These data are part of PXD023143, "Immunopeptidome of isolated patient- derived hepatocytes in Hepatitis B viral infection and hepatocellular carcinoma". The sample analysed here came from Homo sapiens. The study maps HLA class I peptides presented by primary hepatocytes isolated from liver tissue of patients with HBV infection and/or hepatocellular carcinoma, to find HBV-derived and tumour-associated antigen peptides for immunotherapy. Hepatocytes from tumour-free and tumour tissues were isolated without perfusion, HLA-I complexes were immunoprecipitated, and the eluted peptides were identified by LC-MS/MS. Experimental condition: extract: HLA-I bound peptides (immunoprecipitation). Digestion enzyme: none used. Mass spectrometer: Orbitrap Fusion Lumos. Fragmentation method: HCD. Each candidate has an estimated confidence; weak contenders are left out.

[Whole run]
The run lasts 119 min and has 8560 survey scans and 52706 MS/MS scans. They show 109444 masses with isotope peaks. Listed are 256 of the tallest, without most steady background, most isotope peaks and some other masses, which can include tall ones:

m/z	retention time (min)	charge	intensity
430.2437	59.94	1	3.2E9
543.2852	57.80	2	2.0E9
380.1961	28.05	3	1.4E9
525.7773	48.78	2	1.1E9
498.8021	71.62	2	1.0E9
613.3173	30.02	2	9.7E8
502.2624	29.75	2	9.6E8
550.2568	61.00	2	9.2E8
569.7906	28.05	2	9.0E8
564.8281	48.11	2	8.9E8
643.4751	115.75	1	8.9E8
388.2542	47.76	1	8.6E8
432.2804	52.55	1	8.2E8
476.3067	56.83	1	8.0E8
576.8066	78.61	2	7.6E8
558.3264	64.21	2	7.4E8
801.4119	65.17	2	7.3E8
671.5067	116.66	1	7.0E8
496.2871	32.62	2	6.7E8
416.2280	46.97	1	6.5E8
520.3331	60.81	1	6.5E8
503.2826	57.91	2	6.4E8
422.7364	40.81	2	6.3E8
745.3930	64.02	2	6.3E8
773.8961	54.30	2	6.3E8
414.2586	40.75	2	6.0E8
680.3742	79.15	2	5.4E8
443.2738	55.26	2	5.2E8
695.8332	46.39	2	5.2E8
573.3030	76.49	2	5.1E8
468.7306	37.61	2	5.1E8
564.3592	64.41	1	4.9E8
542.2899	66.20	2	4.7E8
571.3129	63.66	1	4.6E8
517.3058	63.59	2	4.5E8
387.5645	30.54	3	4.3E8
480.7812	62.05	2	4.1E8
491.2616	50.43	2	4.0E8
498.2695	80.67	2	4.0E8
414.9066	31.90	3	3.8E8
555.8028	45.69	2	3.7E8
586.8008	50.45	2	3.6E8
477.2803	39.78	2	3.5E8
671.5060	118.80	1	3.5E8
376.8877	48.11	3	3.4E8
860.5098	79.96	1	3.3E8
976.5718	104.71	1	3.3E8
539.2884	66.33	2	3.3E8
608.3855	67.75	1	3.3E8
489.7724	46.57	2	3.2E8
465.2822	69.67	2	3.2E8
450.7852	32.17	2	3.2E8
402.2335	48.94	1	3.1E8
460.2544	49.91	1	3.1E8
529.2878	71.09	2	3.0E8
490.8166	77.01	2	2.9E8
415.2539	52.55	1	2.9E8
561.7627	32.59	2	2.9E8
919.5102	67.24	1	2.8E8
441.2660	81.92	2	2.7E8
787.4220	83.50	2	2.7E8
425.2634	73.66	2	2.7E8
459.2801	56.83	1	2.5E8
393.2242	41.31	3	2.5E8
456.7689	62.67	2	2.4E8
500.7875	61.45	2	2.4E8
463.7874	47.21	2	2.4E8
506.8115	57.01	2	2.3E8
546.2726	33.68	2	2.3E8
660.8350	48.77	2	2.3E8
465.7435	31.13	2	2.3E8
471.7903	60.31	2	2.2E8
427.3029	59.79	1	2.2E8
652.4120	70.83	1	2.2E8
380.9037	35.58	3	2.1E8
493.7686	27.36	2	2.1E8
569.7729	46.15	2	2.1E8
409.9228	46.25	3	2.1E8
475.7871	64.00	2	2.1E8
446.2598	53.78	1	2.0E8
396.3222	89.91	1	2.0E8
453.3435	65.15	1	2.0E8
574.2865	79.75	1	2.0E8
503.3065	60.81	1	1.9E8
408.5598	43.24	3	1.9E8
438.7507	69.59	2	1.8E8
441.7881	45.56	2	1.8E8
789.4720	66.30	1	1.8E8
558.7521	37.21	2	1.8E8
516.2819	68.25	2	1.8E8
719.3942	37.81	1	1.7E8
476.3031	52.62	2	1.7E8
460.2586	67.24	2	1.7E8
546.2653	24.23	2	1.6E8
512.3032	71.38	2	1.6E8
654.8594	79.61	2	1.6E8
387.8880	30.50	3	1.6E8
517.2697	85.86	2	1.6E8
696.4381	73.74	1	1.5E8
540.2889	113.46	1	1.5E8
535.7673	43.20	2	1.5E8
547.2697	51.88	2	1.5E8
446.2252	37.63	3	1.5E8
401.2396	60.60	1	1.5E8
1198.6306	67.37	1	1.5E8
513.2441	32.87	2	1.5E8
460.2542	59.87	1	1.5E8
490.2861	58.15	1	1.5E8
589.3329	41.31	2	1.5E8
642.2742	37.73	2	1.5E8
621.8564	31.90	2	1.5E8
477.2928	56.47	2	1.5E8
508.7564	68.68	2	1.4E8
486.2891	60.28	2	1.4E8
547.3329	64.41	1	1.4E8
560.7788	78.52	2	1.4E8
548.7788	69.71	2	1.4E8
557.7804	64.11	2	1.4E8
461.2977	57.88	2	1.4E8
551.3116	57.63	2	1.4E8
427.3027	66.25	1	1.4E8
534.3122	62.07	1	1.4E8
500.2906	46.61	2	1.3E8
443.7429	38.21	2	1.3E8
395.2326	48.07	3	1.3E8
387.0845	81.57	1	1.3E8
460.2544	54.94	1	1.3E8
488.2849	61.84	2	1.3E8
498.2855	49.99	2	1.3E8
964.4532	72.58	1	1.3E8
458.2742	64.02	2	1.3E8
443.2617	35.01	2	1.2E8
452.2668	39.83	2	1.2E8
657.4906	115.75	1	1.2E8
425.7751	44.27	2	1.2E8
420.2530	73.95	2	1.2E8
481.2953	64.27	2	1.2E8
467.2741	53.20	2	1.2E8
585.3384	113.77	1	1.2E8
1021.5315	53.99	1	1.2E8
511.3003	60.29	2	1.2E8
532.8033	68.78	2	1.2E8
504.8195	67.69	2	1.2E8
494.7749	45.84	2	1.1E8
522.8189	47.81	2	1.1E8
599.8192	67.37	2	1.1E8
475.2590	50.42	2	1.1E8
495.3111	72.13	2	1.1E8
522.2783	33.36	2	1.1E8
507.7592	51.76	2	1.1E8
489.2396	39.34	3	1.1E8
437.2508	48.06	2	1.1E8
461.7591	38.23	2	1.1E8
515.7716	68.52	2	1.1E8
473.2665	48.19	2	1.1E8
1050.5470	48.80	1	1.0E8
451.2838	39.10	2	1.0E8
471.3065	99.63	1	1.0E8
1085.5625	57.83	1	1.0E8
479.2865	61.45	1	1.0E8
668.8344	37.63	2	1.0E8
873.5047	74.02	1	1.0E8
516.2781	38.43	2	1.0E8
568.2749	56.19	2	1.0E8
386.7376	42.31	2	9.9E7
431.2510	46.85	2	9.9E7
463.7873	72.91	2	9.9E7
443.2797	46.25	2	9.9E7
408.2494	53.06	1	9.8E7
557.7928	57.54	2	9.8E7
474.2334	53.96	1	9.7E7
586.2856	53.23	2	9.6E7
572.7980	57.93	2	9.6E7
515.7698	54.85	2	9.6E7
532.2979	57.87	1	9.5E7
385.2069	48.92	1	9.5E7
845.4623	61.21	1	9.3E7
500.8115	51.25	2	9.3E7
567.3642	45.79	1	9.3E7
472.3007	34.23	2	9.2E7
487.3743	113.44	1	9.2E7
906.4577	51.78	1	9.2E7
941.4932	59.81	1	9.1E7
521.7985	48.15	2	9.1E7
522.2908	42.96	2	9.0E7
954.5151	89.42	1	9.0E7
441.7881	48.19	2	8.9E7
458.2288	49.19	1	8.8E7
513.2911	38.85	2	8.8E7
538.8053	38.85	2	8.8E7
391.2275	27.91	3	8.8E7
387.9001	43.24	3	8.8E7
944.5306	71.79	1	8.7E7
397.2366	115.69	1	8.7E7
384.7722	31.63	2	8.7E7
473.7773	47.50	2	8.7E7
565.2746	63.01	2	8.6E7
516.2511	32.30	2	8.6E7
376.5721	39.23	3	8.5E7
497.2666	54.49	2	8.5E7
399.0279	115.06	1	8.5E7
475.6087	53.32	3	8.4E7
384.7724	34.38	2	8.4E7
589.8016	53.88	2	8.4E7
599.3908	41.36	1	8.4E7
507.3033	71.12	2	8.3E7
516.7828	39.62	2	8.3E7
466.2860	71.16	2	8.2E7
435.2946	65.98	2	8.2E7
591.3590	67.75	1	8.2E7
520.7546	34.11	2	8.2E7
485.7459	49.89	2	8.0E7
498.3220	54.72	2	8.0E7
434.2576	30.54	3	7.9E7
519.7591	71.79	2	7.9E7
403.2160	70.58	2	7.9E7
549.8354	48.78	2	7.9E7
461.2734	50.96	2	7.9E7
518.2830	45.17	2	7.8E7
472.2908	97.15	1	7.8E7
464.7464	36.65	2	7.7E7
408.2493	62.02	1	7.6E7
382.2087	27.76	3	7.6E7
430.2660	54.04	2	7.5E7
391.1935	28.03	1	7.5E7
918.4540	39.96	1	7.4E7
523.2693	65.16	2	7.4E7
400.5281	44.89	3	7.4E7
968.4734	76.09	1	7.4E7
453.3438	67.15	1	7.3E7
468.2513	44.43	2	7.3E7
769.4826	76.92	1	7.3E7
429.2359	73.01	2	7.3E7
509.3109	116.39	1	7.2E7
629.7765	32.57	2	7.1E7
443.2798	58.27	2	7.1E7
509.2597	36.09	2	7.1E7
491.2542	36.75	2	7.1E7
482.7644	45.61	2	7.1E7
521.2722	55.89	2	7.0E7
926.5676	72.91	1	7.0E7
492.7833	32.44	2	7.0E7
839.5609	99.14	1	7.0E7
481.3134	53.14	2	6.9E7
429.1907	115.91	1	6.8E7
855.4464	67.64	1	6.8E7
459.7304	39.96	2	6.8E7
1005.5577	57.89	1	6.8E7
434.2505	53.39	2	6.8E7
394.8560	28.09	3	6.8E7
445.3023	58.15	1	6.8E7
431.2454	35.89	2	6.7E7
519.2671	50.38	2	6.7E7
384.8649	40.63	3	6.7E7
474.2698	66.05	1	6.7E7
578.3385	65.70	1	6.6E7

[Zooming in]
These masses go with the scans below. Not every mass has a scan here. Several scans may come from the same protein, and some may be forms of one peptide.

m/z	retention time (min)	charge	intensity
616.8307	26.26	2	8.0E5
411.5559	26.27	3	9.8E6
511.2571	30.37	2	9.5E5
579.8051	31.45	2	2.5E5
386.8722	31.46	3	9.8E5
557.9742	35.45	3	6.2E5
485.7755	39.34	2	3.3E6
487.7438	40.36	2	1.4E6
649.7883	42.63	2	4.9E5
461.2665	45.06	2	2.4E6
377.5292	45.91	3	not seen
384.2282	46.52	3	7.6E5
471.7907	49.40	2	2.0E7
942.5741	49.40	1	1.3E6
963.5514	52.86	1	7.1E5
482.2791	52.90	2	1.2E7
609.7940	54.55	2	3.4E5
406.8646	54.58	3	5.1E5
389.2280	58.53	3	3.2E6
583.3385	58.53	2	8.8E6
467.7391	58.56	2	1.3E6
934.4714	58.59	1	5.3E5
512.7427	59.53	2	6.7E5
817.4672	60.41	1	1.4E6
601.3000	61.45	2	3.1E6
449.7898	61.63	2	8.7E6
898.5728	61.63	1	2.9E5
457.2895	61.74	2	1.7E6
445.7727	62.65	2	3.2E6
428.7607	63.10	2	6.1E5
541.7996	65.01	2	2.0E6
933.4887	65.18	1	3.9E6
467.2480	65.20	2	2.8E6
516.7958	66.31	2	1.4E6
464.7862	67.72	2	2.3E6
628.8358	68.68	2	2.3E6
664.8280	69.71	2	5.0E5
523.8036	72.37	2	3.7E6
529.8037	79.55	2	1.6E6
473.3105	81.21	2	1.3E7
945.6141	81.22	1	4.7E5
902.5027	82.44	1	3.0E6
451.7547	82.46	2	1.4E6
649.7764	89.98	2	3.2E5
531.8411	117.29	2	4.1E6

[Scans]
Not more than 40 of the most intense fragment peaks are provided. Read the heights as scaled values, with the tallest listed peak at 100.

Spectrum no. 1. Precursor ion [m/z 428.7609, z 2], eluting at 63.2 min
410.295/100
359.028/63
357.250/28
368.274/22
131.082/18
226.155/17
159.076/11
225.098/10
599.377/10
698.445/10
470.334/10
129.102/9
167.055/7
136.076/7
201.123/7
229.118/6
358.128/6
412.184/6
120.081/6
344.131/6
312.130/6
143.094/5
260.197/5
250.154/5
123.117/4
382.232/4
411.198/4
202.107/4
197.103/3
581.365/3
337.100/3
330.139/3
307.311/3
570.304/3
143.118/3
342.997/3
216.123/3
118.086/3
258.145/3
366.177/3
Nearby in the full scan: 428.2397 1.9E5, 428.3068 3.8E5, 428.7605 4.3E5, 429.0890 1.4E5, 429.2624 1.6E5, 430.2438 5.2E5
Proposed sequence: SAVELPKI, probability 98%
Protein: Lys-63-specific deubiquitinase BRCC36 (BRCC3, P46736)
Peaks accounted for: {"131.082": "a(2)", "159.076": "b(2)", "258.145": "b(3)", "260.197": "y(2)", "357.250": "y(3)", "470.334": "y(4)", "581.365": "y(5)-H2O", "599.377": "y(5)", "698.445": "y(6)"}

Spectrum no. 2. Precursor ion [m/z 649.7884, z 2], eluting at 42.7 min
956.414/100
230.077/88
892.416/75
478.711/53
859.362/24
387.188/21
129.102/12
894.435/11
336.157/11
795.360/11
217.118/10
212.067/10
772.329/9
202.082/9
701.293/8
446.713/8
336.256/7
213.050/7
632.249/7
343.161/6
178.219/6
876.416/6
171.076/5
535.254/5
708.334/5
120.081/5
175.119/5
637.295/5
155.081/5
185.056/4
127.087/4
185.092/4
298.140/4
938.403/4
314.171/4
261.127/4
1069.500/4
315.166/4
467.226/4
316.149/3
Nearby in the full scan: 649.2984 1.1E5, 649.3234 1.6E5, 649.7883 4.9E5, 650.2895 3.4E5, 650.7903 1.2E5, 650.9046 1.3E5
Proposed sequence: DNLPSASM[Oxidation]YER, probability 99%
Protein: Peptidylprolyl isomerase domain and WD repeat-containing protein 1 (PPWD1, Q96BP3)
Peaks accounted for: {"175.119": "y(1)", "185.092": "int. PS", "202.082": "a(2)", "212.067": "b(2)-H2O", "213.050": "b(2)-NH3", "230.077": "b(2)", "315.166": "a(3)", "343.161": "b(3)", "446.713": "y(8)-CH4SO++", "467.226": "y(3)", "478.711": "y(8)++", "535.254": "y(9)++", "637.295": "y(5)-CH4SO", "701.293": "y(5)", "708.334": "y(6)-CH4SO", "772.329": "y(6)", "795.360": "y(7)-CH4SO", "859.362": "y(7)", "892.416": "y(8)-CH4SO", "938.403": "y(8)-H2O", "956.414": "y(8)", "1069.500": "y(9)"}

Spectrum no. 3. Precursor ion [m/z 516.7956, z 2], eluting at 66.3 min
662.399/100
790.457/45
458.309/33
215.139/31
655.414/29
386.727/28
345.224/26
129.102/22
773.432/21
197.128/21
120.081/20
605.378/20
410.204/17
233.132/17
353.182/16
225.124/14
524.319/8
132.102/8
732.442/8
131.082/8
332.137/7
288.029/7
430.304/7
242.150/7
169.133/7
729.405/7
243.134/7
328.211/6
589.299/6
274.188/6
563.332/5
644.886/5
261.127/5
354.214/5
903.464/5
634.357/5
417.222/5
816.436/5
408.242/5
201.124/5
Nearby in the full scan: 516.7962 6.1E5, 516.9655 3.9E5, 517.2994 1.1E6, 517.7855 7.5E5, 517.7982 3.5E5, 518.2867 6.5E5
Proposed sequence: ELQGFIARV, probability 99%
Protein: Conserved oligomeric Golgi complex subunit 5 (COG5, Q9UP83)
Peaks accounted for: {"120.081": "F immonium", "215.139": "a(2)", "225.124": "b(2)-H2O", "242.150": "int. LQ", "243.134": "b(2)", "274.188": "y(2)", "345.224": "y(3)", "353.182": "b(3)-H2O", "410.204": "b(4)-H2O", "458.309": "y(4)", "605.378": "y(5)", "662.399": "y(6)", "773.432": "y(7)-NH3", "790.457": "y(7)"}

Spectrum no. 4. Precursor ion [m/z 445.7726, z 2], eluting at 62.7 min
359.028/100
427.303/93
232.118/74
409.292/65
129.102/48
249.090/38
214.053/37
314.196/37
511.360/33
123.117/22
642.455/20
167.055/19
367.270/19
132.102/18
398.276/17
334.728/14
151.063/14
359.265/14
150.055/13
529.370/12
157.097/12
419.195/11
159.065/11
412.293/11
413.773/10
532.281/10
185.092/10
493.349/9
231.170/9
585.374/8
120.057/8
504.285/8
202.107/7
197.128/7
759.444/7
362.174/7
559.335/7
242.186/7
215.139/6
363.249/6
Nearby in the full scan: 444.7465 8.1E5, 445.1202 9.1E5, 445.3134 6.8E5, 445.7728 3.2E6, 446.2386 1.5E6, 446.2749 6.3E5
Proposed sequence: TM[Oxidation]LGIKVI, probability 99%
Protein: Peptidylprolyl isomerase domain and WD repeat-containing protein 1 (PPWD1, Q96BP3)
Peaks accounted for: {"132.102": "y(1)", "185.092": "b(2)-CH4SO", "231.170": "y(2)", "249.090": "b(2)", "359.265": "y(3)", "362.174": "b(3)", "413.773": "prec-CH4SO++", "419.195": "b(4)", "504.285": "a(5)", "529.370": "y(5)", "532.281": "b(5)", "642.455": "y(6)", "759.444": "b(7)"}

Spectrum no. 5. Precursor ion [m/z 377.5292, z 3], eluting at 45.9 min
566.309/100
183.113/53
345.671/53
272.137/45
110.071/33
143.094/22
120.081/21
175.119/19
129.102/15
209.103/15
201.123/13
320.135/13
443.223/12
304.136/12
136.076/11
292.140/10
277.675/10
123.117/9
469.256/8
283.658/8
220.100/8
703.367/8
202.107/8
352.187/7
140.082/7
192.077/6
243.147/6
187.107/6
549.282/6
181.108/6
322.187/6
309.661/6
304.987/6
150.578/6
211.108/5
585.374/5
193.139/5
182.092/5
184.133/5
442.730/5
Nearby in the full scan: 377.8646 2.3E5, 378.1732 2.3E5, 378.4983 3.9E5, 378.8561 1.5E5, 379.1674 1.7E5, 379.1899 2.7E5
Proposed sequence: EVQAHPFFR, probability 99%
Protein: Ribosomal protein S6 kinase beta-1 (RPS6KB1, P23443)
Peaks accounted for: {"110.071": "H immonium", "120.081": "F immonium", "175.119": "y(1)", "181.108": "int. AH-CO", "201.123": "a(2)", "209.103": "int. AH", "211.108": "b(2)-H2O", "283.658": "y(4)++", "322.187": "y(2)", "352.187": "y(5)++", "443.223": "y(7)-NH3++", "469.256": "y(3)", "549.282": "y(4)-NH3", "566.309": "y(4)", "703.367": "y(5)"}

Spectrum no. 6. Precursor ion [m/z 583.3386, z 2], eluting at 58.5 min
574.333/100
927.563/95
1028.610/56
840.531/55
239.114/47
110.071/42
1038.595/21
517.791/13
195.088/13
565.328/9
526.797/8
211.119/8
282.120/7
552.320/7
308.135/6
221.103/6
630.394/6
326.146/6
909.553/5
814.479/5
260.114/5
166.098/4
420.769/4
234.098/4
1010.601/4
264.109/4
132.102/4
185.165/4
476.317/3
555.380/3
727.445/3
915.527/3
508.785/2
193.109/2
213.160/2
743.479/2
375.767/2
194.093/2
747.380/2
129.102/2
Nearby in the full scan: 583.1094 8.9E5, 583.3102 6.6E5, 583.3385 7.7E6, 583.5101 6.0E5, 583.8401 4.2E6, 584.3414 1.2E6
Proposed sequence: HTSPLTQIRL, probability 99%
Protein: Peptidylprolyl isomerase domain and WD repeat-containing protein 1 (PPWD1, Q96BP3)
Peaks accounted for: {"110.071": "H immonium", "132.102": "y(1)", "211.119": "a(2)", "221.103": "b(2)-H2O", "239.114": "b(2)", "308.135": "b(3)-H2O", "326.146": "b(3)", "420.769": "y(7)++", "508.785": "b(9)-H2O++", "517.791": "b(9)++", "574.333": "prec-H2O++", "630.394": "y(5)", "743.479": "y(6)", "747.380": "b(7)-H2O", "840.531": "y(7)", "909.553": "y(8)-H2O", "927.563": "y(8)", "1010.601": "y(9)-H2O", "1028.610": "y(9)"}

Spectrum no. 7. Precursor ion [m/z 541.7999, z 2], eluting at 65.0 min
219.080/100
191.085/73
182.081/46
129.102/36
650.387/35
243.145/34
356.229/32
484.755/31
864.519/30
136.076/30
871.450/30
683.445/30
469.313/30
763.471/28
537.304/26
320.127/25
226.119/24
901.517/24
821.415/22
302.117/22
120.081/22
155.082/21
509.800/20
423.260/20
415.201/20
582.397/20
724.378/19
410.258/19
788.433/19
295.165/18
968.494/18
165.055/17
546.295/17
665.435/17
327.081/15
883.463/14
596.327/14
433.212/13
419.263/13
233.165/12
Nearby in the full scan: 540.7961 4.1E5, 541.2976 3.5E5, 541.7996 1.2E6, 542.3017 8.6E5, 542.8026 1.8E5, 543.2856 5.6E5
Proposed sequence: M[Oxidation]ATLLNKLY, probability 99%
Protein: Kelch-like protein 22 (KLHL22, Q53GT1)
Peaks accounted for: {"136.076": "Y immonium", "155.082": "b(2)-CH4SO", "182.081": "y(1)", "191.085": "a(2)", "219.080": "b(2)", "243.145": "int. NK", "295.165": "y(2)", "302.117": "b(3)-H2O", "320.127": "b(3)", "356.229": "int. LNK", "415.201": "b(4)-H2O", "423.260": "y(3)", "433.212": "b(4)", "469.313": "int. LLNK", "509.800": "prec-CH4SO++", "537.304": "y(4)", "546.295": "b(5)", "650.387": "y(5)", "763.471": "y(6)", "788.433": "b(7)", "864.519": "y(7)", "901.517": "b(8)"}

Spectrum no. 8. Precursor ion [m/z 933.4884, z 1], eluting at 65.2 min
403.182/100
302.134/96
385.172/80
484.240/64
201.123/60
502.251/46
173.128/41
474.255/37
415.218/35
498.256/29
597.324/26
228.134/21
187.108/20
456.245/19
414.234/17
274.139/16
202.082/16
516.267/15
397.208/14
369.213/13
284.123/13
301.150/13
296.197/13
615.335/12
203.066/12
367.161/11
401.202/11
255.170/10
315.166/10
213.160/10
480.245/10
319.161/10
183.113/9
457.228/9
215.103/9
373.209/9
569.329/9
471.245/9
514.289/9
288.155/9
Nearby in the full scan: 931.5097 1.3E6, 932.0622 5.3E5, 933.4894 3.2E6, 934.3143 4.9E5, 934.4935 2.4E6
Proposed sequence: TVSDVLNSV, probability 99%
Protein: Conserved oligomeric Golgi complex subunit 2 (COG2, Q14746)
Peaks accounted for: {"173.128": "a(2)", "187.108": "y(2)-H2O", "201.123": "b(2)", "202.082": "int. NS", "203.066": "int. SD", "213.160": "int. VL", "215.103": "int. DV", "228.134": "int. LN", "284.123": "int. VSD-H2O", "288.155": "b(3)", "301.150": "y(3)-H2O", "302.134": "int. VSD", "315.166": "int. LNS", "319.161": "y(3)", "385.172": "b(4)-H2O", "401.202": "int. VSDV", "403.182": "b(4)", "414.234": "y(4)-H2O", "415.218": "y(4)-NH3", "474.255": "a(5)", "484.240": "b(5)-H2O", "502.251": "b(5)", "514.289": "y(5)-NH3", "597.324": "b(6)-H2O", "615.335": "b(6)"}

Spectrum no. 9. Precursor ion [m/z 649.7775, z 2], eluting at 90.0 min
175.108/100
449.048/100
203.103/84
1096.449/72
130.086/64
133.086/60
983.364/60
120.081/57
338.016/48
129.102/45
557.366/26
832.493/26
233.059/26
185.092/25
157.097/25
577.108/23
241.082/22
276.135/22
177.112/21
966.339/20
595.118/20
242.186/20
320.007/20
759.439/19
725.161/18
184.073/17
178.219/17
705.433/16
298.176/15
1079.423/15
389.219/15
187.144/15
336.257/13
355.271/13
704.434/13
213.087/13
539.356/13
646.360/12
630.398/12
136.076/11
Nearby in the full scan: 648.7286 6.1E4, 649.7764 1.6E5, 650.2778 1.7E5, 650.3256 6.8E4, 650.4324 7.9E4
Proposed sequence: none found

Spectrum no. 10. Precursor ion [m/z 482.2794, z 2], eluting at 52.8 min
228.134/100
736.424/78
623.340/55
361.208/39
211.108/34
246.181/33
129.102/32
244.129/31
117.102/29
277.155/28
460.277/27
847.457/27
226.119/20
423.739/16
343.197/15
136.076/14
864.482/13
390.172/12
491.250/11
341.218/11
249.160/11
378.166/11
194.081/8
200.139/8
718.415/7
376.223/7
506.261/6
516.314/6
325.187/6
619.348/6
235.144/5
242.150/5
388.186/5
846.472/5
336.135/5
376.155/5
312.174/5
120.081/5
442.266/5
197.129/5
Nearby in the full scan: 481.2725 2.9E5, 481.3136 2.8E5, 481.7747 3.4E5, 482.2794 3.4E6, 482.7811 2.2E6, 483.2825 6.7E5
Proposed sequence: VQIYVDKV, probability 99%
Protein: Interferon-induced protein with tetratricopeptide repeats 2 (IFIT2, P09913)
Peaks accounted for: {"136.076": "Y immonium", "200.139": "a(2)", "211.108": "b(2)-NH3", "228.134": "b(2)", "242.150": "int. QI", "244.129": "int. DK", "246.181": "y(2)", "249.160": "int. IY-CO", "277.155": "int. IY", "312.174": "y(5)++", "341.218": "b(3)", "343.197": "y(3)-H2O", "361.208": "y(3)", "376.223": "int. IYV", "378.166": "int. YVD", "423.739": "b(7)++", "442.266": "y(4)-H2O", "460.277": "y(4)", "491.250": "int. IYVD", "506.261": "int. YVDK", "623.340": "y(5)", "718.415": "y(6)-H2O", "736.424": "y(6)", "846.472": "b(7)", "847.457": "y(7)-NH3", "864.482": "y(7)"}

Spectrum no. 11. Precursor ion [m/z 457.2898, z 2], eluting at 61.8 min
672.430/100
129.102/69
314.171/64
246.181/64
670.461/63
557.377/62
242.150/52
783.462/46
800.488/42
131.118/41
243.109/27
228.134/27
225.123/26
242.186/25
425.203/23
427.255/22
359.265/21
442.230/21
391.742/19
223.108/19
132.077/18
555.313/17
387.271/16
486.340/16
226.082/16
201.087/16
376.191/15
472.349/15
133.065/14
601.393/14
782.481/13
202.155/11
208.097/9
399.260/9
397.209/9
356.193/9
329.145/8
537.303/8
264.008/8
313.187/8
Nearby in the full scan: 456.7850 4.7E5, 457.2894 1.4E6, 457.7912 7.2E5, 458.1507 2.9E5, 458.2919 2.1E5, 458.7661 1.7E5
Proposed sequence: IQAELLKV, probability 99%
Protein: Peptidyl-prolyl cis-trans isomerase D (PPID, Q08752)
Peaks accounted for: {"201.087": "int. AE", "225.123": "b(2)-NH3", "242.150": "b(2)", "242.186": "int. LK", "246.181": "y(2)", "313.187": "b(3)", "314.171": "int. AEL", "329.145": "int. QAE", "359.265": "y(3)", "391.742": "y(7)-H2O++", "425.203": "b(4)-NH3", "427.255": "int. AELL", "442.230": "b(4)", "472.349": "y(4)", "537.303": "b(5)-H2O", "555.313": "b(5)", "601.393": "y(5)", "672.430": "y(6)", "782.481": "y(7)-H2O", "783.462": "y(7)-NH3", "800.488": "y(7)"}

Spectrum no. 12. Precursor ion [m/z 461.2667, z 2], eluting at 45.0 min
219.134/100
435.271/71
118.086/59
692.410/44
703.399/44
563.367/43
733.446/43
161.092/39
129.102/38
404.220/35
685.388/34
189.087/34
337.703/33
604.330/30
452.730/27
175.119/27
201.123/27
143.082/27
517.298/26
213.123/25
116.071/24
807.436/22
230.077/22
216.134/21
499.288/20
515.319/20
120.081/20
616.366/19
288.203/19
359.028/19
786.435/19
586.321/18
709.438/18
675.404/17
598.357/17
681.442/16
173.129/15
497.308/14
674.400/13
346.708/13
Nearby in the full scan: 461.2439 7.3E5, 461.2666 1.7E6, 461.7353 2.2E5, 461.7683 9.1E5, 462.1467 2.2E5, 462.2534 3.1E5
Proposed sequence: STSKISVTV, probability 99%
Protein: Uncharacterized protein C19orf47 (C19orf47, Q8N9M1)
Peaks accounted for: {"118.086": "y(1)", "161.092": "a(2)", "189.087": "b(2)", "201.123": "y(2)-H2O", "216.134": "int. SK", "219.134": "y(2)", "499.288": "b(5)-H2O", "517.298": "b(5)", "586.321": "b(6)-H2O", "604.330": "b(6)", "675.404": "a(7)", "685.388": "b(7)-H2O", "703.399": "b(7)", "733.446": "y(7)", "786.435": "b(8)-H2O"}

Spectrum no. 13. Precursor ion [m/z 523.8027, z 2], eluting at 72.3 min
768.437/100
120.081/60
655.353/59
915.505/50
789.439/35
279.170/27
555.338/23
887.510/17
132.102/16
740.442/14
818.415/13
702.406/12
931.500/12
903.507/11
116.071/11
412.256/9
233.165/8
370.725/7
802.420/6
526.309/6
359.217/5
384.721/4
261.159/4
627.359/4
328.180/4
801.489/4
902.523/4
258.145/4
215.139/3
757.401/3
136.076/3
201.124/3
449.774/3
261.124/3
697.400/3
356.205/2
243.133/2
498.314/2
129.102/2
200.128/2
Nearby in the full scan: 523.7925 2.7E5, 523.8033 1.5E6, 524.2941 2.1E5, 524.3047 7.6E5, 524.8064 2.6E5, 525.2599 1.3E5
Proposed sequence: AQRAVELFI, probability 99%
Protein: Conserved oligomeric Golgi complex subunit 5 (COG5, Q9UP83)
Peaks accounted for: {"120.081": "F immonium", "132.102": "y(1)", "215.139": "int. EL-CO", "243.133": "int. EL", "261.159": "y(2)-H2O", "279.170": "y(2)", "328.180": "b(6)++", "356.205": "b(3)", "384.721": "b(7)++", "498.314": "a(5)", "526.309": "b(5)", "627.359": "a(6)", "655.353": "b(6)", "740.442": "a(7)", "768.437": "b(7)", "887.510": "a(8)", "915.505": "b(8)"}

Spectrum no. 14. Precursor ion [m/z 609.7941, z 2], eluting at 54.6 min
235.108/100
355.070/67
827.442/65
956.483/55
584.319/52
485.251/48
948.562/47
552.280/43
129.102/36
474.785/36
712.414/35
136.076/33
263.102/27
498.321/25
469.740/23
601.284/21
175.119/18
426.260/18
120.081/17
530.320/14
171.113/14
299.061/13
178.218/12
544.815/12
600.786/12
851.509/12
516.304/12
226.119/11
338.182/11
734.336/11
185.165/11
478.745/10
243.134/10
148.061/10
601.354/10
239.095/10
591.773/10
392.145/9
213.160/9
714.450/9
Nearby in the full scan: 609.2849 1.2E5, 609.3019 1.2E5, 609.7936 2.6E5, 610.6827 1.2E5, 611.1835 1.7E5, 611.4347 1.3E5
Proposed sequence: DFEDKVFYR, probability 99%
Protein: Interferon-induced protein with tetratricopeptide repeats 2 (IFIT2, P09913)
Peaks accounted for: {"120.081": "F immonium", "136.076": "Y immonium", "175.119": "y(1)", "235.108": "a(2)", "263.102": "b(2)", "338.182": "y(2)", "392.145": "b(3)", "469.740": "y(7)-H2O++", "478.745": "y(7)++", "485.251": "y(3)", "552.280": "y(8)++", "584.319": "y(4)", "600.786": "prec-H2O++", "601.284": "prec-NH3++", "712.414": "y(5)", "734.336": "b(6)", "827.442": "y(6)", "956.483": "y(7)"}

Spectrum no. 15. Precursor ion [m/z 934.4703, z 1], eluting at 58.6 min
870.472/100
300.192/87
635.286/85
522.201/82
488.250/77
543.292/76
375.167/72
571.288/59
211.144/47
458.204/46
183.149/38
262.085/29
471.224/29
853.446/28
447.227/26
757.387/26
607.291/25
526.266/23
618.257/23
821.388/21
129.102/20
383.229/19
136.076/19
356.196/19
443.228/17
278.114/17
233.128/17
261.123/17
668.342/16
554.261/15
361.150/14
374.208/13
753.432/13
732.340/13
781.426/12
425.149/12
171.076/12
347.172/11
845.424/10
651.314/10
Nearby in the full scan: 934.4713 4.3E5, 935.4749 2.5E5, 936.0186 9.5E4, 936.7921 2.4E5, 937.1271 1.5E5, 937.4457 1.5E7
Proposed sequence: LPYNM[Oxidation]PLA, probability 99%
Protein: Transmembrane channel-like protein 6 (TMC6, Q7Z403)
Peaks accounted for: {"136.076": "Y immonium", "183.149": "a(2)", "211.144": "b(2)", "300.192": "y(3)", "374.208": "b(3)", "375.167": "int. PYN", "383.229": "y(4)-CH4SO", "425.149": "int. YNM[Oxidation]", "447.227": "y(4)", "471.224": "b(4)-NH3", "488.250": "b(4)", "522.201": "int. PYNM[Oxidation]", "571.288": "b(5)-CH4SO", "607.291": "a(5)", "618.257": "b(5)-NH3", "635.286": "b(5)", "668.342": "b(6)-CH4SO", "732.340": "b(6)", "757.387": "y(7)-CH4SO", "781.426": "b(7)-CH4SO", "821.388": "y(7)", "845.424": "b(7)", "870.472": "prec-CH4SO"}

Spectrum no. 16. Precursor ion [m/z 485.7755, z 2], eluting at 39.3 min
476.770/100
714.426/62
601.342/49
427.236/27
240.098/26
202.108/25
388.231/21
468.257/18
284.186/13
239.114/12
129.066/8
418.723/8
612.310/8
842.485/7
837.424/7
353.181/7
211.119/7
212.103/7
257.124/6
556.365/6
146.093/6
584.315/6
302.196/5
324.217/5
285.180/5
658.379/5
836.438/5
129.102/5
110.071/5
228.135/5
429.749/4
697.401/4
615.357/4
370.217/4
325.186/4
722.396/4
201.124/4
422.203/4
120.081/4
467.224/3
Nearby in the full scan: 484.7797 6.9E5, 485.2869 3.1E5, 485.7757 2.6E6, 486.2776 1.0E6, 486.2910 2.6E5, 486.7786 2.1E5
Proposed sequence: QQLNVRNV, probability 99%
Protein: Telomerase protein component 1 (TEP1, Q99973)
Peaks accounted for: {"228.135": "int. LN", "239.114": "b(2)-H2O", "240.098": "b(2)-NH3", "257.124": "b(2)", "353.181": "b(3)-NH3", "370.217": "b(6)++", "388.231": "y(3)", "418.723": "b(7)-NH3++", "427.236": "b(7)++", "467.224": "b(4)-NH3", "476.770": "prec-H2O++", "584.315": "y(5)-NH3", "601.342": "y(5)", "697.401": "y(6)-NH3", "714.426": "y(6)", "722.396": "b(6)-NH3", "836.438": "b(7)-NH3", "842.485": "y(7)"}

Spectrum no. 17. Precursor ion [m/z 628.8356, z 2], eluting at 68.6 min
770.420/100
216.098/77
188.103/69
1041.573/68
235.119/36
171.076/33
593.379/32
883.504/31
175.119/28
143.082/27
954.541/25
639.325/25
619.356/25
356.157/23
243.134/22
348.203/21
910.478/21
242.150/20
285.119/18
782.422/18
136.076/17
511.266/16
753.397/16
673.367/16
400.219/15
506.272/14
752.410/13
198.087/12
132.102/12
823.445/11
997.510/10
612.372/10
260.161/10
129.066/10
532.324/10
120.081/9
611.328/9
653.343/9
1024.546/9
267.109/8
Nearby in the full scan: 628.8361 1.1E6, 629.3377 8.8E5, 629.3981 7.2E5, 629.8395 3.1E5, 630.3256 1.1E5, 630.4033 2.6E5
Proposed sequence: NTSALPHLYQI, probability 99%
Protein: Tyrosine-protein kinase Mer (MERTK, Q12866)
Peaks accounted for: {"132.102": "y(1)", "136.076": "Y immonium", "188.103": "a(2)", "198.087": "b(2)-H2O", "216.098": "b(2)", "235.119": "int. PH", "242.150": "y(2)-H2O", "243.134": "y(2)-NH3", "260.161": "y(2)", "285.119": "b(3)-H2O", "348.203": "int. LPH", "356.157": "b(4)-H2O", "511.266": "int. PHLY", "639.325": "int. PHLYQ", "673.367": "y(5)", "753.397": "y(6)-NH3", "770.420": "y(6)", "883.504": "y(7)", "954.541": "y(8)", "997.510": "b(9)", "1024.546": "y(9)-NH3", "1041.573": "y(9)"}

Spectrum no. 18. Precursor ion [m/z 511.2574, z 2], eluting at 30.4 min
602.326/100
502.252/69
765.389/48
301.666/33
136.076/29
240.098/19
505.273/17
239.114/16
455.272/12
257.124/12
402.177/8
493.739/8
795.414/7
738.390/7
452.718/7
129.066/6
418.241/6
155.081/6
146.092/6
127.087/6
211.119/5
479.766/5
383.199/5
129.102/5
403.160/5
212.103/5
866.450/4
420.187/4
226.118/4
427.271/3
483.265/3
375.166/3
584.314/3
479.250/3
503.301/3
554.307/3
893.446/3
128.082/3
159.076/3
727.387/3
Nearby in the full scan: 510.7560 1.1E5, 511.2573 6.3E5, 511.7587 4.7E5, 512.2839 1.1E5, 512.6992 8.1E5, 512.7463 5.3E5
Proposed sequence: QQYPSGRSV, probability 99%
Protein: Telomerase protein component 1 (TEP1, Q99973)
Peaks accounted for: {"136.076": "Y immonium", "239.114": "b(2)-H2O", "240.098": "b(2)-NH3", "257.124": "b(2)", "301.666": "y(6)++", "383.199": "y(7)++", "402.177": "b(3)-H2O", "403.160": "b(3)-NH3", "418.241": "y(4)", "420.187": "b(3)", "452.718": "b(8)++", "502.252": "prec-H2O++", "505.273": "y(5)", "584.314": "y(6)-H2O", "602.326": "y(6)", "765.389": "y(7)", "893.446": "y(8)"}

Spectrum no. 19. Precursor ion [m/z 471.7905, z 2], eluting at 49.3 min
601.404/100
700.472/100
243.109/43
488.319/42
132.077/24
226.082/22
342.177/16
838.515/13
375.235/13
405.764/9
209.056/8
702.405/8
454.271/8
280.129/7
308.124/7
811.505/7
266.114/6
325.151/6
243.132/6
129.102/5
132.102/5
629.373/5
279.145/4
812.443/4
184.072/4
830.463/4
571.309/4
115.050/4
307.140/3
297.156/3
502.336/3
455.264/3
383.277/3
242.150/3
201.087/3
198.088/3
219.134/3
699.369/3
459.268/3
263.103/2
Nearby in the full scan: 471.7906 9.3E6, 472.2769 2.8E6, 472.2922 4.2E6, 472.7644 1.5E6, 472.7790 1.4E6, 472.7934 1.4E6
Proposed sequence: NQVILRTV, probability 99%
Protein: Probable ATP-dependent RNA helicase DDX60-like (DDX60L, Q5H9U9)
Peaks accounted for: {"219.134": "y(2)", "226.082": "b(2)-NH3", "243.109": "b(2)", "325.151": "b(3)-NH3", "342.177": "b(3)", "375.235": "y(3)", "383.277": "int. ILR", "405.764": "y(7)-H2O++", "455.264": "b(4)", "488.319": "y(4)", "601.404": "y(5)", "700.472": "y(6)", "811.505": "y(7)-NH3"}

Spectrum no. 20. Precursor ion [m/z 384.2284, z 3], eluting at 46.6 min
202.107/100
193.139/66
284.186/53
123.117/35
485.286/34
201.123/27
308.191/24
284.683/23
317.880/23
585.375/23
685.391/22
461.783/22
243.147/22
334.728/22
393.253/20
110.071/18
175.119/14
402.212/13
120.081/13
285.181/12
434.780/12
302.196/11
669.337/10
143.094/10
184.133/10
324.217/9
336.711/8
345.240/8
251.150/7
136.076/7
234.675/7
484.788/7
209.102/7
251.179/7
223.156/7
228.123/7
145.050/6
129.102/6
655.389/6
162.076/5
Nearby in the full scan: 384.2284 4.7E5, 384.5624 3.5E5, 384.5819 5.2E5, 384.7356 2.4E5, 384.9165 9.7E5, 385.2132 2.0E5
Proposed sequence: DIHLLVERR, probability 99%
Protein: Autotaxin (ENPP2, Q13822)
Peaks accounted for: {"110.071": "H immonium", "175.119": "y(1)", "201.123": "a(2)", "308.191": "y(7)+++", "336.711": "y(5)++", "393.253": "y(6)++", "461.783": "y(7)++", "655.389": "y(5)-NH3"}

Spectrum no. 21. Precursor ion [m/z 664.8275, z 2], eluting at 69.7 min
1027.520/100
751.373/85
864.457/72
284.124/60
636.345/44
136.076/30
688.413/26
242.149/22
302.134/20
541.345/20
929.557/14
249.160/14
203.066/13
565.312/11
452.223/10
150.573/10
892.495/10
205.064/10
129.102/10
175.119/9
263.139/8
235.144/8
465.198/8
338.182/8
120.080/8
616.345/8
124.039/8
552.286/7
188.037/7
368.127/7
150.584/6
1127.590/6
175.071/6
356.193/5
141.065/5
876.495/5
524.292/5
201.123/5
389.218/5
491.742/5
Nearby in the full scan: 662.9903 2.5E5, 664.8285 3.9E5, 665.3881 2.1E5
Proposed sequence: DSVYLDALNYR, probability 99%
Protein: Probable ATP-dependent RNA helicase DDX60-like (DDX60L, Q5H9U9)
Peaks accounted for: {"136.076": "Y immonium", "175.071": "a(2)", "175.119": "y(1)", "203.066": "b(2)", "235.144": "int. VY-CO", "263.139": "int. VY", "284.124": "b(3)-H2O", "302.134": "b(3)", "338.182": "y(2)", "452.223": "y(3)", "465.198": "b(4)", "565.312": "y(4)", "636.345": "y(5)", "751.373": "y(6)", "864.457": "y(7)", "1027.520": "y(8)"}

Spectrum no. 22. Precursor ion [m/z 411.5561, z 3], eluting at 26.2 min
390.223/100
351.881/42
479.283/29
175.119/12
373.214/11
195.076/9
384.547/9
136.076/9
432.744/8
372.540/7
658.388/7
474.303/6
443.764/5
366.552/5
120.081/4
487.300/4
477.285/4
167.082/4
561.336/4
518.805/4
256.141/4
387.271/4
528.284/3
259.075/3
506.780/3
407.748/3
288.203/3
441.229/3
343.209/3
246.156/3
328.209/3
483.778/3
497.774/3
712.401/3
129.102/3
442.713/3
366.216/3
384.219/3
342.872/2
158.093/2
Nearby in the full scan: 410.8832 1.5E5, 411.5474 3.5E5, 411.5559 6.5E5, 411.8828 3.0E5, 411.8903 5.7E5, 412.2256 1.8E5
Proposed sequence: DM[Oxidation]RRPSSVLR, probability 90%
Protein: Dedicator of cytokinesis protein 7 (DOCK7, Q96N67)
Peaks accounted for: {"158.093": "y(1)-NH3", "175.119": "y(1)", "288.203": "y(2)", "373.214": "y(9)+++", "387.271": "y(3)", "390.223": "prec-CH4SO+++", "407.748": "y(7)++", "474.303": "y(4)", "477.285": "y(8)-NH3++", "561.336": "y(5)", "658.388": "y(6)"}

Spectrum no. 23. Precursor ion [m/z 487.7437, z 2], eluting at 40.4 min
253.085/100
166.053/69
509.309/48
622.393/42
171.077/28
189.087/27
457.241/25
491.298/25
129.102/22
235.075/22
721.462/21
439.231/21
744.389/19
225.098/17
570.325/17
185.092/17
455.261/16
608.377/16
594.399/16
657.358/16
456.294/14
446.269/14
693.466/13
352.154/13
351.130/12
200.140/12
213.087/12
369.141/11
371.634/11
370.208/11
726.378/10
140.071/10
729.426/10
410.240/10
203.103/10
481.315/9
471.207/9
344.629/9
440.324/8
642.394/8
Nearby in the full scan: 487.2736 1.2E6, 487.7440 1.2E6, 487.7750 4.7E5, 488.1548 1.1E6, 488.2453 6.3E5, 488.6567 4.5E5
Proposed sequence: ETSSLSHTL, probability 99%
Protein: Acylglycerol kinase, mitochondrial (AGK, Q53H12)
Peaks accounted for: {"203.103": "a(2)", "213.087": "b(2)-H2O", "370.208": "y(3)", "439.231": "y(4)-H2O", "457.241": "y(4)", "570.325": "y(5)", "657.358": "y(6)", "726.378": "y(7)-H2O", "744.389": "y(7)"}

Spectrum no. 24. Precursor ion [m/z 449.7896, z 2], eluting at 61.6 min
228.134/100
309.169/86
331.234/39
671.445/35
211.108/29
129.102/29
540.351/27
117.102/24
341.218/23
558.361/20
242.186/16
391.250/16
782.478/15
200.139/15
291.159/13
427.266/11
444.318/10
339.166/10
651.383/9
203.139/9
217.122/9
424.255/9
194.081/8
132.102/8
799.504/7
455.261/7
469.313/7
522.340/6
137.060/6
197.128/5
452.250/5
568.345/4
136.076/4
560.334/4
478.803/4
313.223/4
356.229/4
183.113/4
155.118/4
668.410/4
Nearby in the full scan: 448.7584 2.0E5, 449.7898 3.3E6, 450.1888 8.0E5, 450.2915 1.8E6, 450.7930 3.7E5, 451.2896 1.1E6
Proposed sequence: VQINIKAI, probability 99%
Protein: Tyrosine-protein kinase Mer (MERTK, Q12866)
Peaks accounted for: {"132.102": "y(1)", "200.139": "a(2)", "203.139": "y(2)", "211.108": "b(2)-NH3", "228.134": "b(2)", "242.186": "int. IK", "313.223": "a(3)", "331.234": "y(3)", "341.218": "b(3)", "356.229": "int. NIK", "427.266": "a(4)", "444.318": "y(4)", "455.261": "b(4)", "469.313": "int. INIK", "540.351": "a(5)", "558.361": "y(5)", "568.345": "b(5)", "671.445": "y(6)", "782.478": "y(7)-NH3", "799.504": "y(7)"}

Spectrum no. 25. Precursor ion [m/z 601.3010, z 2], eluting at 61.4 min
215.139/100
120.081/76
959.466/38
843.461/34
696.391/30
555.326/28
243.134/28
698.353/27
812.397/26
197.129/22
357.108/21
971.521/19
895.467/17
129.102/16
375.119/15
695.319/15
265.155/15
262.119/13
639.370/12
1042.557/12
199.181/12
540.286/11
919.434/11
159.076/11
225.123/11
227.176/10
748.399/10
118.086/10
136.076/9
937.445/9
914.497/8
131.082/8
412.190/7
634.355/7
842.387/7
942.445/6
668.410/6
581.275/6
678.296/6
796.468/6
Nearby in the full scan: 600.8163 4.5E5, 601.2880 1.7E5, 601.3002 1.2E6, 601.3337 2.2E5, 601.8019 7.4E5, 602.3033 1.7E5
Proposed sequence: EIFNGTKM[Oxidation]FV, probability 99%
Protein: Protein XRP2 (RP2, O75695)
Peaks accounted for: {"118.086": "y(1)", "120.081": "F immonium", "131.082": "int. GT-CO", "159.076": "int. GT", "215.139": "a(2)", "225.123": "b(2)-H2O", "243.134": "b(2)", "262.119": "int. FN", "265.155": "y(2)", "412.190": "y(3)", "540.286": "y(4)", "634.355": "y(6)-CH4SO", "698.353": "y(6)", "748.399": "y(7)-CH4SO", "812.397": "y(7)", "895.467": "y(8)-CH4SO", "919.434": "b(8)-H2O", "937.445": "b(8)", "942.445": "y(8)-NH3", "959.466": "y(8)"}

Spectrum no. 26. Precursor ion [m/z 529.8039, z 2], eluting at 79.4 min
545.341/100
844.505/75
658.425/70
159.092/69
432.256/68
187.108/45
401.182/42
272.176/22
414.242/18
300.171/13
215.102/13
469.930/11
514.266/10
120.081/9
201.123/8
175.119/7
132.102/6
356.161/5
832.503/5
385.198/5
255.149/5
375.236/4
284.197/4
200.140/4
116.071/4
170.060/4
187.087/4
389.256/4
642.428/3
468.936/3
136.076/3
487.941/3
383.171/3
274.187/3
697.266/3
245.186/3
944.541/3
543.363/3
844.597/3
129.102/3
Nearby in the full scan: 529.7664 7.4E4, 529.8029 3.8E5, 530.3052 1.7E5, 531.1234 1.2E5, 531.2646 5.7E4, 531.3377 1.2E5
Proposed sequence: unknown

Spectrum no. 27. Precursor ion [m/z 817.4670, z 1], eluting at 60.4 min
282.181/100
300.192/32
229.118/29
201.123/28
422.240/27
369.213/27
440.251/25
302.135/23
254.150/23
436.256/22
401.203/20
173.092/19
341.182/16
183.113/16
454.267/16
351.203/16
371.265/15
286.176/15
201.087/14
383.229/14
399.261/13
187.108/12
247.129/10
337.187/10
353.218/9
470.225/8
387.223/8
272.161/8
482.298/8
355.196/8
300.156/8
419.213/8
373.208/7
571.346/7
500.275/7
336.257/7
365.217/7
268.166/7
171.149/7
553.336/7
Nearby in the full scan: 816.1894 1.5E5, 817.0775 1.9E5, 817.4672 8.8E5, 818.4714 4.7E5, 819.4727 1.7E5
Proposed sequence: ISVVTAEV, probability 99%
Protein: Tyrosine-protein kinase Mer (MERTK, Q12866)
Peaks accounted for: {"201.123": "b(2)", "229.118": "y(2)-H2O", "247.129": "y(2)", "254.150": "int. VTA-H2O", "268.166": "int. SVV-H2O", "272.161": "int. VTA", "286.176": "int. SVV", "300.156": "y(3)-H2O", "300.192": "b(3)", "302.135": "int. TAE", "371.265": "a(4)", "387.223": "int. SVVT", "399.261": "b(4)", "401.203": "y(4)-H2O", "419.213": "y(4)", "482.298": "b(5)-H2O", "500.275": "y(5)-H2O", "553.336": "b(6)-H2O", "571.346": "b(6)"}

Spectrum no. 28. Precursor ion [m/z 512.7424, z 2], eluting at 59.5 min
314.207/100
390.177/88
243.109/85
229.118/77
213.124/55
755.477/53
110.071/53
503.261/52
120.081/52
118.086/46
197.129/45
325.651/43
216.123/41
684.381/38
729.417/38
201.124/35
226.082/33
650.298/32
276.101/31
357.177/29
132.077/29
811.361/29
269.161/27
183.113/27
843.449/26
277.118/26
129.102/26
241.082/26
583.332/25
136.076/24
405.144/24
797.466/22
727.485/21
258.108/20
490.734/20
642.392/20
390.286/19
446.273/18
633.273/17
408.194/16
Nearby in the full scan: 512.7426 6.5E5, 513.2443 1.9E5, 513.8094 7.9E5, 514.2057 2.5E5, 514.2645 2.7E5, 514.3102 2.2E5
Proposed sequence: NQFLM[Oxidation]QEV, probability 99%
Protein: Constitutive coactivator of PPAR-gamma-like protein 2 (FAM120C, Q9NX05)
Peaks accounted for: {"118.086": "y(1)", "120.081": "F immonium", "226.082": "b(2)-NH3", "229.118": "y(2)-H2O", "243.109": "b(2)", "357.177": "y(3)-H2O", "390.177": "b(3)", "405.144": "int. M[Oxidation]QE", "408.194": "int. FLM[Oxidation]", "503.261": "b(4)", "633.273": "b(5)-NH3", "650.298": "b(5)"}
Another precursor seems to contribute: DLLTHLTGR, 2+, precursor 513.29. Ions: y(4) 446.273, y(5) 583.332, y(6) 684.381, y(7) 797.466

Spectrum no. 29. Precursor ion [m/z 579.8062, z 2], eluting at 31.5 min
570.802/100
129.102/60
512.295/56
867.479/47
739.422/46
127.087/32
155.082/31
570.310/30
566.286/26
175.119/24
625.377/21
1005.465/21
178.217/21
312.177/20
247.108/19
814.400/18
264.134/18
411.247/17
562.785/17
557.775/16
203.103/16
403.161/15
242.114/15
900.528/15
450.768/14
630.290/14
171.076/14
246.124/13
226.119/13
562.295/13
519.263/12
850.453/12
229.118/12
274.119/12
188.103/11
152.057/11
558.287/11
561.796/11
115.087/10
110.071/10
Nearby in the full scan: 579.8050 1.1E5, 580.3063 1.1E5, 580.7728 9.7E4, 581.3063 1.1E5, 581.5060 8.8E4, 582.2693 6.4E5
Proposed sequence: QYQNITVHR, probability 99%
Protein: X-ray repair cross-complementing protein 5 (XRCC5, P13010)
Peaks accounted for: {"110.071": "H immonium", "175.119": "y(1)", "264.134": "a(2)", "274.119": "b(2)-H2O", "312.177": "y(2)", "403.161": "b(3)-NH3", "411.247": "y(3)", "512.295": "y(4)", "570.802": "prec-H2O++", "625.377": "y(5)", "630.290": "b(5)-NH3", "739.422": "y(6)", "850.453": "y(7)-NH3", "867.479": "y(7)"}

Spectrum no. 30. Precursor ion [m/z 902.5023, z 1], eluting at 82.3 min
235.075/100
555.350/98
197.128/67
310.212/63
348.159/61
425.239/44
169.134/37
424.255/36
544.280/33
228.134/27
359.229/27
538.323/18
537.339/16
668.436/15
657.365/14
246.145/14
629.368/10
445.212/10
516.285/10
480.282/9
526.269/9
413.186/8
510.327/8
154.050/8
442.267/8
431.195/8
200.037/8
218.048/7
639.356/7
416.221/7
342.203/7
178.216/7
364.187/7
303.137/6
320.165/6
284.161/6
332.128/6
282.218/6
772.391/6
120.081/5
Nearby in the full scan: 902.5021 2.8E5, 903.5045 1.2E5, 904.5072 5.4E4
Proposed sequence: SM[Oxidation]IPVLNI, probability 99%
Protein: Choline/ethanolaminephosphotransferase 1 (CEPT1, Q9Y6K0)
Peaks accounted for: {"169.134": "int. PV-CO", "197.128": "int. PV", "228.134": "y(2)-H2O", "235.075": "b(2)", "246.145": "y(2)", "284.161": "b(3)-CH4SO", "310.212": "int. IPV", "320.165": "a(3)", "348.159": "b(3)", "359.229": "y(3)", "424.255": "int. PVLN", "445.212": "b(4)", "480.282": "b(5)-CH4SO", "516.285": "a(5)", "526.269": "b(5)-H2O", "538.323": "y(5)-NH3", "544.280": "b(5)", "555.350": "y(5)", "629.368": "a(6)", "639.356": "b(6)-H2O", "657.365": "b(6)", "668.436": "y(6)"}

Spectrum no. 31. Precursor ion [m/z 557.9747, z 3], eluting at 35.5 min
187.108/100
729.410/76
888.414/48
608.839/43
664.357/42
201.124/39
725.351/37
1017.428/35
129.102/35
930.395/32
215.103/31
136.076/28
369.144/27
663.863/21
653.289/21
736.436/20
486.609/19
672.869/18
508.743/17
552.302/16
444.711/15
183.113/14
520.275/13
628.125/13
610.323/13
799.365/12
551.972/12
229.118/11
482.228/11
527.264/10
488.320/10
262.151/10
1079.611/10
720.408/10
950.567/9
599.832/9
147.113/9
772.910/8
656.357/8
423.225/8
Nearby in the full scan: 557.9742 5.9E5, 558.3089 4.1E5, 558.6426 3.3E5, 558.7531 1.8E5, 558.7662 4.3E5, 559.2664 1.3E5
Proposed sequence: DVIQHETIGKKFEK, probability 99%
Protein: X-ray repair cross-complementing protein 5 (XRCC5, P13010)
Peaks accounted for: {"129.102": "y(1)-H2O", "147.113": "y(1)", "187.108": "a(2)", "215.103": "b(2)", "423.225": "y(3)", "486.609": "y(12)+++", "551.972": "prec-H2O+++", "552.302": "prec-NH3+++", "599.832": "y(10)-H2O++", "608.839": "y(10)++", "663.863": "y(11)-H2O++", "664.357": "y(11)-NH3++", "672.869": "y(11)++", "720.408": "y(12)-H2O++", "729.410": "y(12)++", "736.436": "y(6)", "950.567": "y(8)", "1079.611": "y(9)"}

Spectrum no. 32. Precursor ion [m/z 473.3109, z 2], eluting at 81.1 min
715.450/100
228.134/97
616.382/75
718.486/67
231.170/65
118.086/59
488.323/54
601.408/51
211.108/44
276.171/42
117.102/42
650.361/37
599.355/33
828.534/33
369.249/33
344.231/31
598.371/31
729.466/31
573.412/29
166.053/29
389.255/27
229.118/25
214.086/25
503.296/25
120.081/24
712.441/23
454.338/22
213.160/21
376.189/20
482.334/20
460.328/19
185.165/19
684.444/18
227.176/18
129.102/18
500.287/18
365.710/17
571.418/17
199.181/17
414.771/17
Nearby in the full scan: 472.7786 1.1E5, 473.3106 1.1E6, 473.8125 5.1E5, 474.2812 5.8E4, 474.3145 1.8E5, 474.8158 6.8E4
Proposed sequence: VQFKLVLV, probability 99%
Protein: GTP-binding nuclear protein Ran (RAN, P62826)
Peaks accounted for: {"118.086": "y(1)", "120.081": "F immonium", "211.108": "b(2)-NH3", "213.160": "y(2)-H2O", "228.134": "b(2)", "231.170": "y(2)", "276.171": "int. FK", "389.255": "int. FKL", "414.771": "b(7)++", "454.338": "int. KLVL", "488.323": "int. FKLV", "503.296": "b(4)", "571.418": "y(5)", "598.371": "b(5)-H2O", "599.355": "b(5)-NH3", "616.382": "b(5)", "715.450": "b(6)", "718.486": "y(6)", "828.534": "b(7)"}

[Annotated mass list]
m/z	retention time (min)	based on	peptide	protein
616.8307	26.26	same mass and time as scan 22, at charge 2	DM[Oxidation]RRPSSVLR	DOCK7
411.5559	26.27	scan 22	DM[Oxidation]RRPSSVLR	DOCK7
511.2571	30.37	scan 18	QQYPSGRSV	TEP1
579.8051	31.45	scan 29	QYQNITVHR	XRCC5
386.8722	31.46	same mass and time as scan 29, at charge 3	QYQNITVHR	XRCC5
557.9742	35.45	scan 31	DVIQHETIGKKFEK	XRCC5
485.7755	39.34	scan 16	QQLNVRNV	TEP1
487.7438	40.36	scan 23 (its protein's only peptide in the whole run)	ETSSLSHTL	AGK (rests on one peptide)
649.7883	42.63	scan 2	DNLPSASM[Oxidation]YER	PPWD1
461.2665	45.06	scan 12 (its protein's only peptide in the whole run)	STSKISVTV	C19orf47 (rests on one peptide)
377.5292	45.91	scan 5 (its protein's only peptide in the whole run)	EVQAHPFFR	RPS6KB1 (rests on one peptide)
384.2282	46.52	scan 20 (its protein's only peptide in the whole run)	DIHLLVERR	ENPP2 (rests on one peptide)
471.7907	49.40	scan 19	NQVILRTV	DDX60L
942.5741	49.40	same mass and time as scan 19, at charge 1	NQVILRTV	DDX60L
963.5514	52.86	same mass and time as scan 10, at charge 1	VQIYVDKV	IFIT2
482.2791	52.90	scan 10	VQIYVDKV	IFIT2
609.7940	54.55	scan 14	DFEDKVFYR	IFIT2
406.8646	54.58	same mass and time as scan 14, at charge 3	DFEDKVFYR	IFIT2
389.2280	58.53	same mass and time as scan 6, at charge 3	HTSPLTQIRL	PPWD1
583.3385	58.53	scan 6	HTSPLTQIRL	PPWD1
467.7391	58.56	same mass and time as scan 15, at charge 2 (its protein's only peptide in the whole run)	LPYNM[Oxidation]PLA	TMC6 (rests on one peptide)
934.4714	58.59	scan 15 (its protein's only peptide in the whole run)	LPYNM[Oxidation]PLA	TMC6 (rests on one peptide)
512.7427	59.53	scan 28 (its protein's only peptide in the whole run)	NQFLM[Oxidation]QEV	FAM120C (rests on one peptide)
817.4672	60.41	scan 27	ISVVTAEV	MERTK
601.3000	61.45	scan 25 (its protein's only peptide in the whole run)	EIFNGTKM[Oxidation]FV	RP2 (rests on one peptide)
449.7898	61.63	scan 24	VQINIKAI	MERTK
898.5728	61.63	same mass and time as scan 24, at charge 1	VQINIKAI	MERTK
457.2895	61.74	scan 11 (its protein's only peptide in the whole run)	IQAELLKV	PPID (rests on one peptide)
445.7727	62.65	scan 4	TM[Oxidation]LGIKVI	PPWD1
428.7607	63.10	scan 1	SAVELPKI	BRCC3
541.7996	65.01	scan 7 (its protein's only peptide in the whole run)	M[Oxidation]ATLLNKLY	KLHL22 (rests on one peptide)
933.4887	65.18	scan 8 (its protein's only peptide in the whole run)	TVSDVLNSV	COG2 (rests on one peptide)
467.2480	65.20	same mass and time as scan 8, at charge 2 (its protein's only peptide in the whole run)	TVSDVLNSV	COG2 (rests on one peptide)
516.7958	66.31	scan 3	ELQGFIARV	COG5
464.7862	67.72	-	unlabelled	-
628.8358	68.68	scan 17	NTSALPHLYQI	MERTK
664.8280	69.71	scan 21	DSVYLDALNYR	DDX60L
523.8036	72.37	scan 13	AQRAVELFI	COG5
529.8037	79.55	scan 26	unlabelled	-
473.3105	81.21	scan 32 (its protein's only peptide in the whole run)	VQFKLVLV	RAN (rests on one peptide)
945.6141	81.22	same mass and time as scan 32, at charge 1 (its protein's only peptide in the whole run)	VQFKLVLV	RAN (rests on one peptide)
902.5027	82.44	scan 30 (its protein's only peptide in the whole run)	SM[Oxidation]IPVLNI	CEPT1 (rests on one peptide)
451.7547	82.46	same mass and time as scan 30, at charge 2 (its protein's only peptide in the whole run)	SM[Oxidation]IPVLNI	CEPT1 (rests on one peptide)
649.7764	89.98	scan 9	unlabelled	-
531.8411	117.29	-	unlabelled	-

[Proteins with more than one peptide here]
- Scans 2, 4 and 6: 3 peptides of Peptidylprolyl isomerase domain and WD repeat-containing protein 1 (PPWD1, Q96BP3). These scans cover residues 75-85, 222-231 and 374-381 of its 646 residues.
- Scans 3 and 13: 2 peptides of Conserved oligomeric Golgi complex subunit 5 (COG5, Q9UP83). These scans cover residues 667-675 and 697-705 of its 860 residues.
- Scans 10 and 14: 2 peptides of Interferon-induced protein with tetratricopeptide repeats 2 (IFIT2, P09913). These scans cover residues 33-41 and 113-120 of its 472 residues.
- Scans 16 and 18: 2 peptides of Telomerase protein component 1 (TEP1, Q99973). These scans cover residues 297-304 and 996-1004 of its 2627 residues.
- Scans 17, 24 and 27: 3 peptides of Tyrosine-protein kinase Mer (MERTK, Q12866). These scans cover residues 276-283, 336-346 and 912-919 of its 999 residues.
- Scans 19 and 21: 2 peptides of Probable ATP-dependent RNA helicase DDX60-like (DDX60L, Q5H9U9). These scans cover residues 1294-1304 and 1591-1598 of its 1706 residues.
- Scans 29 and 31: 2 peptides of X-ray repair cross-complementing protein 5 (XRCC5, P13010). These scans cover residues 73-81 and 116-129 of its 732 residues.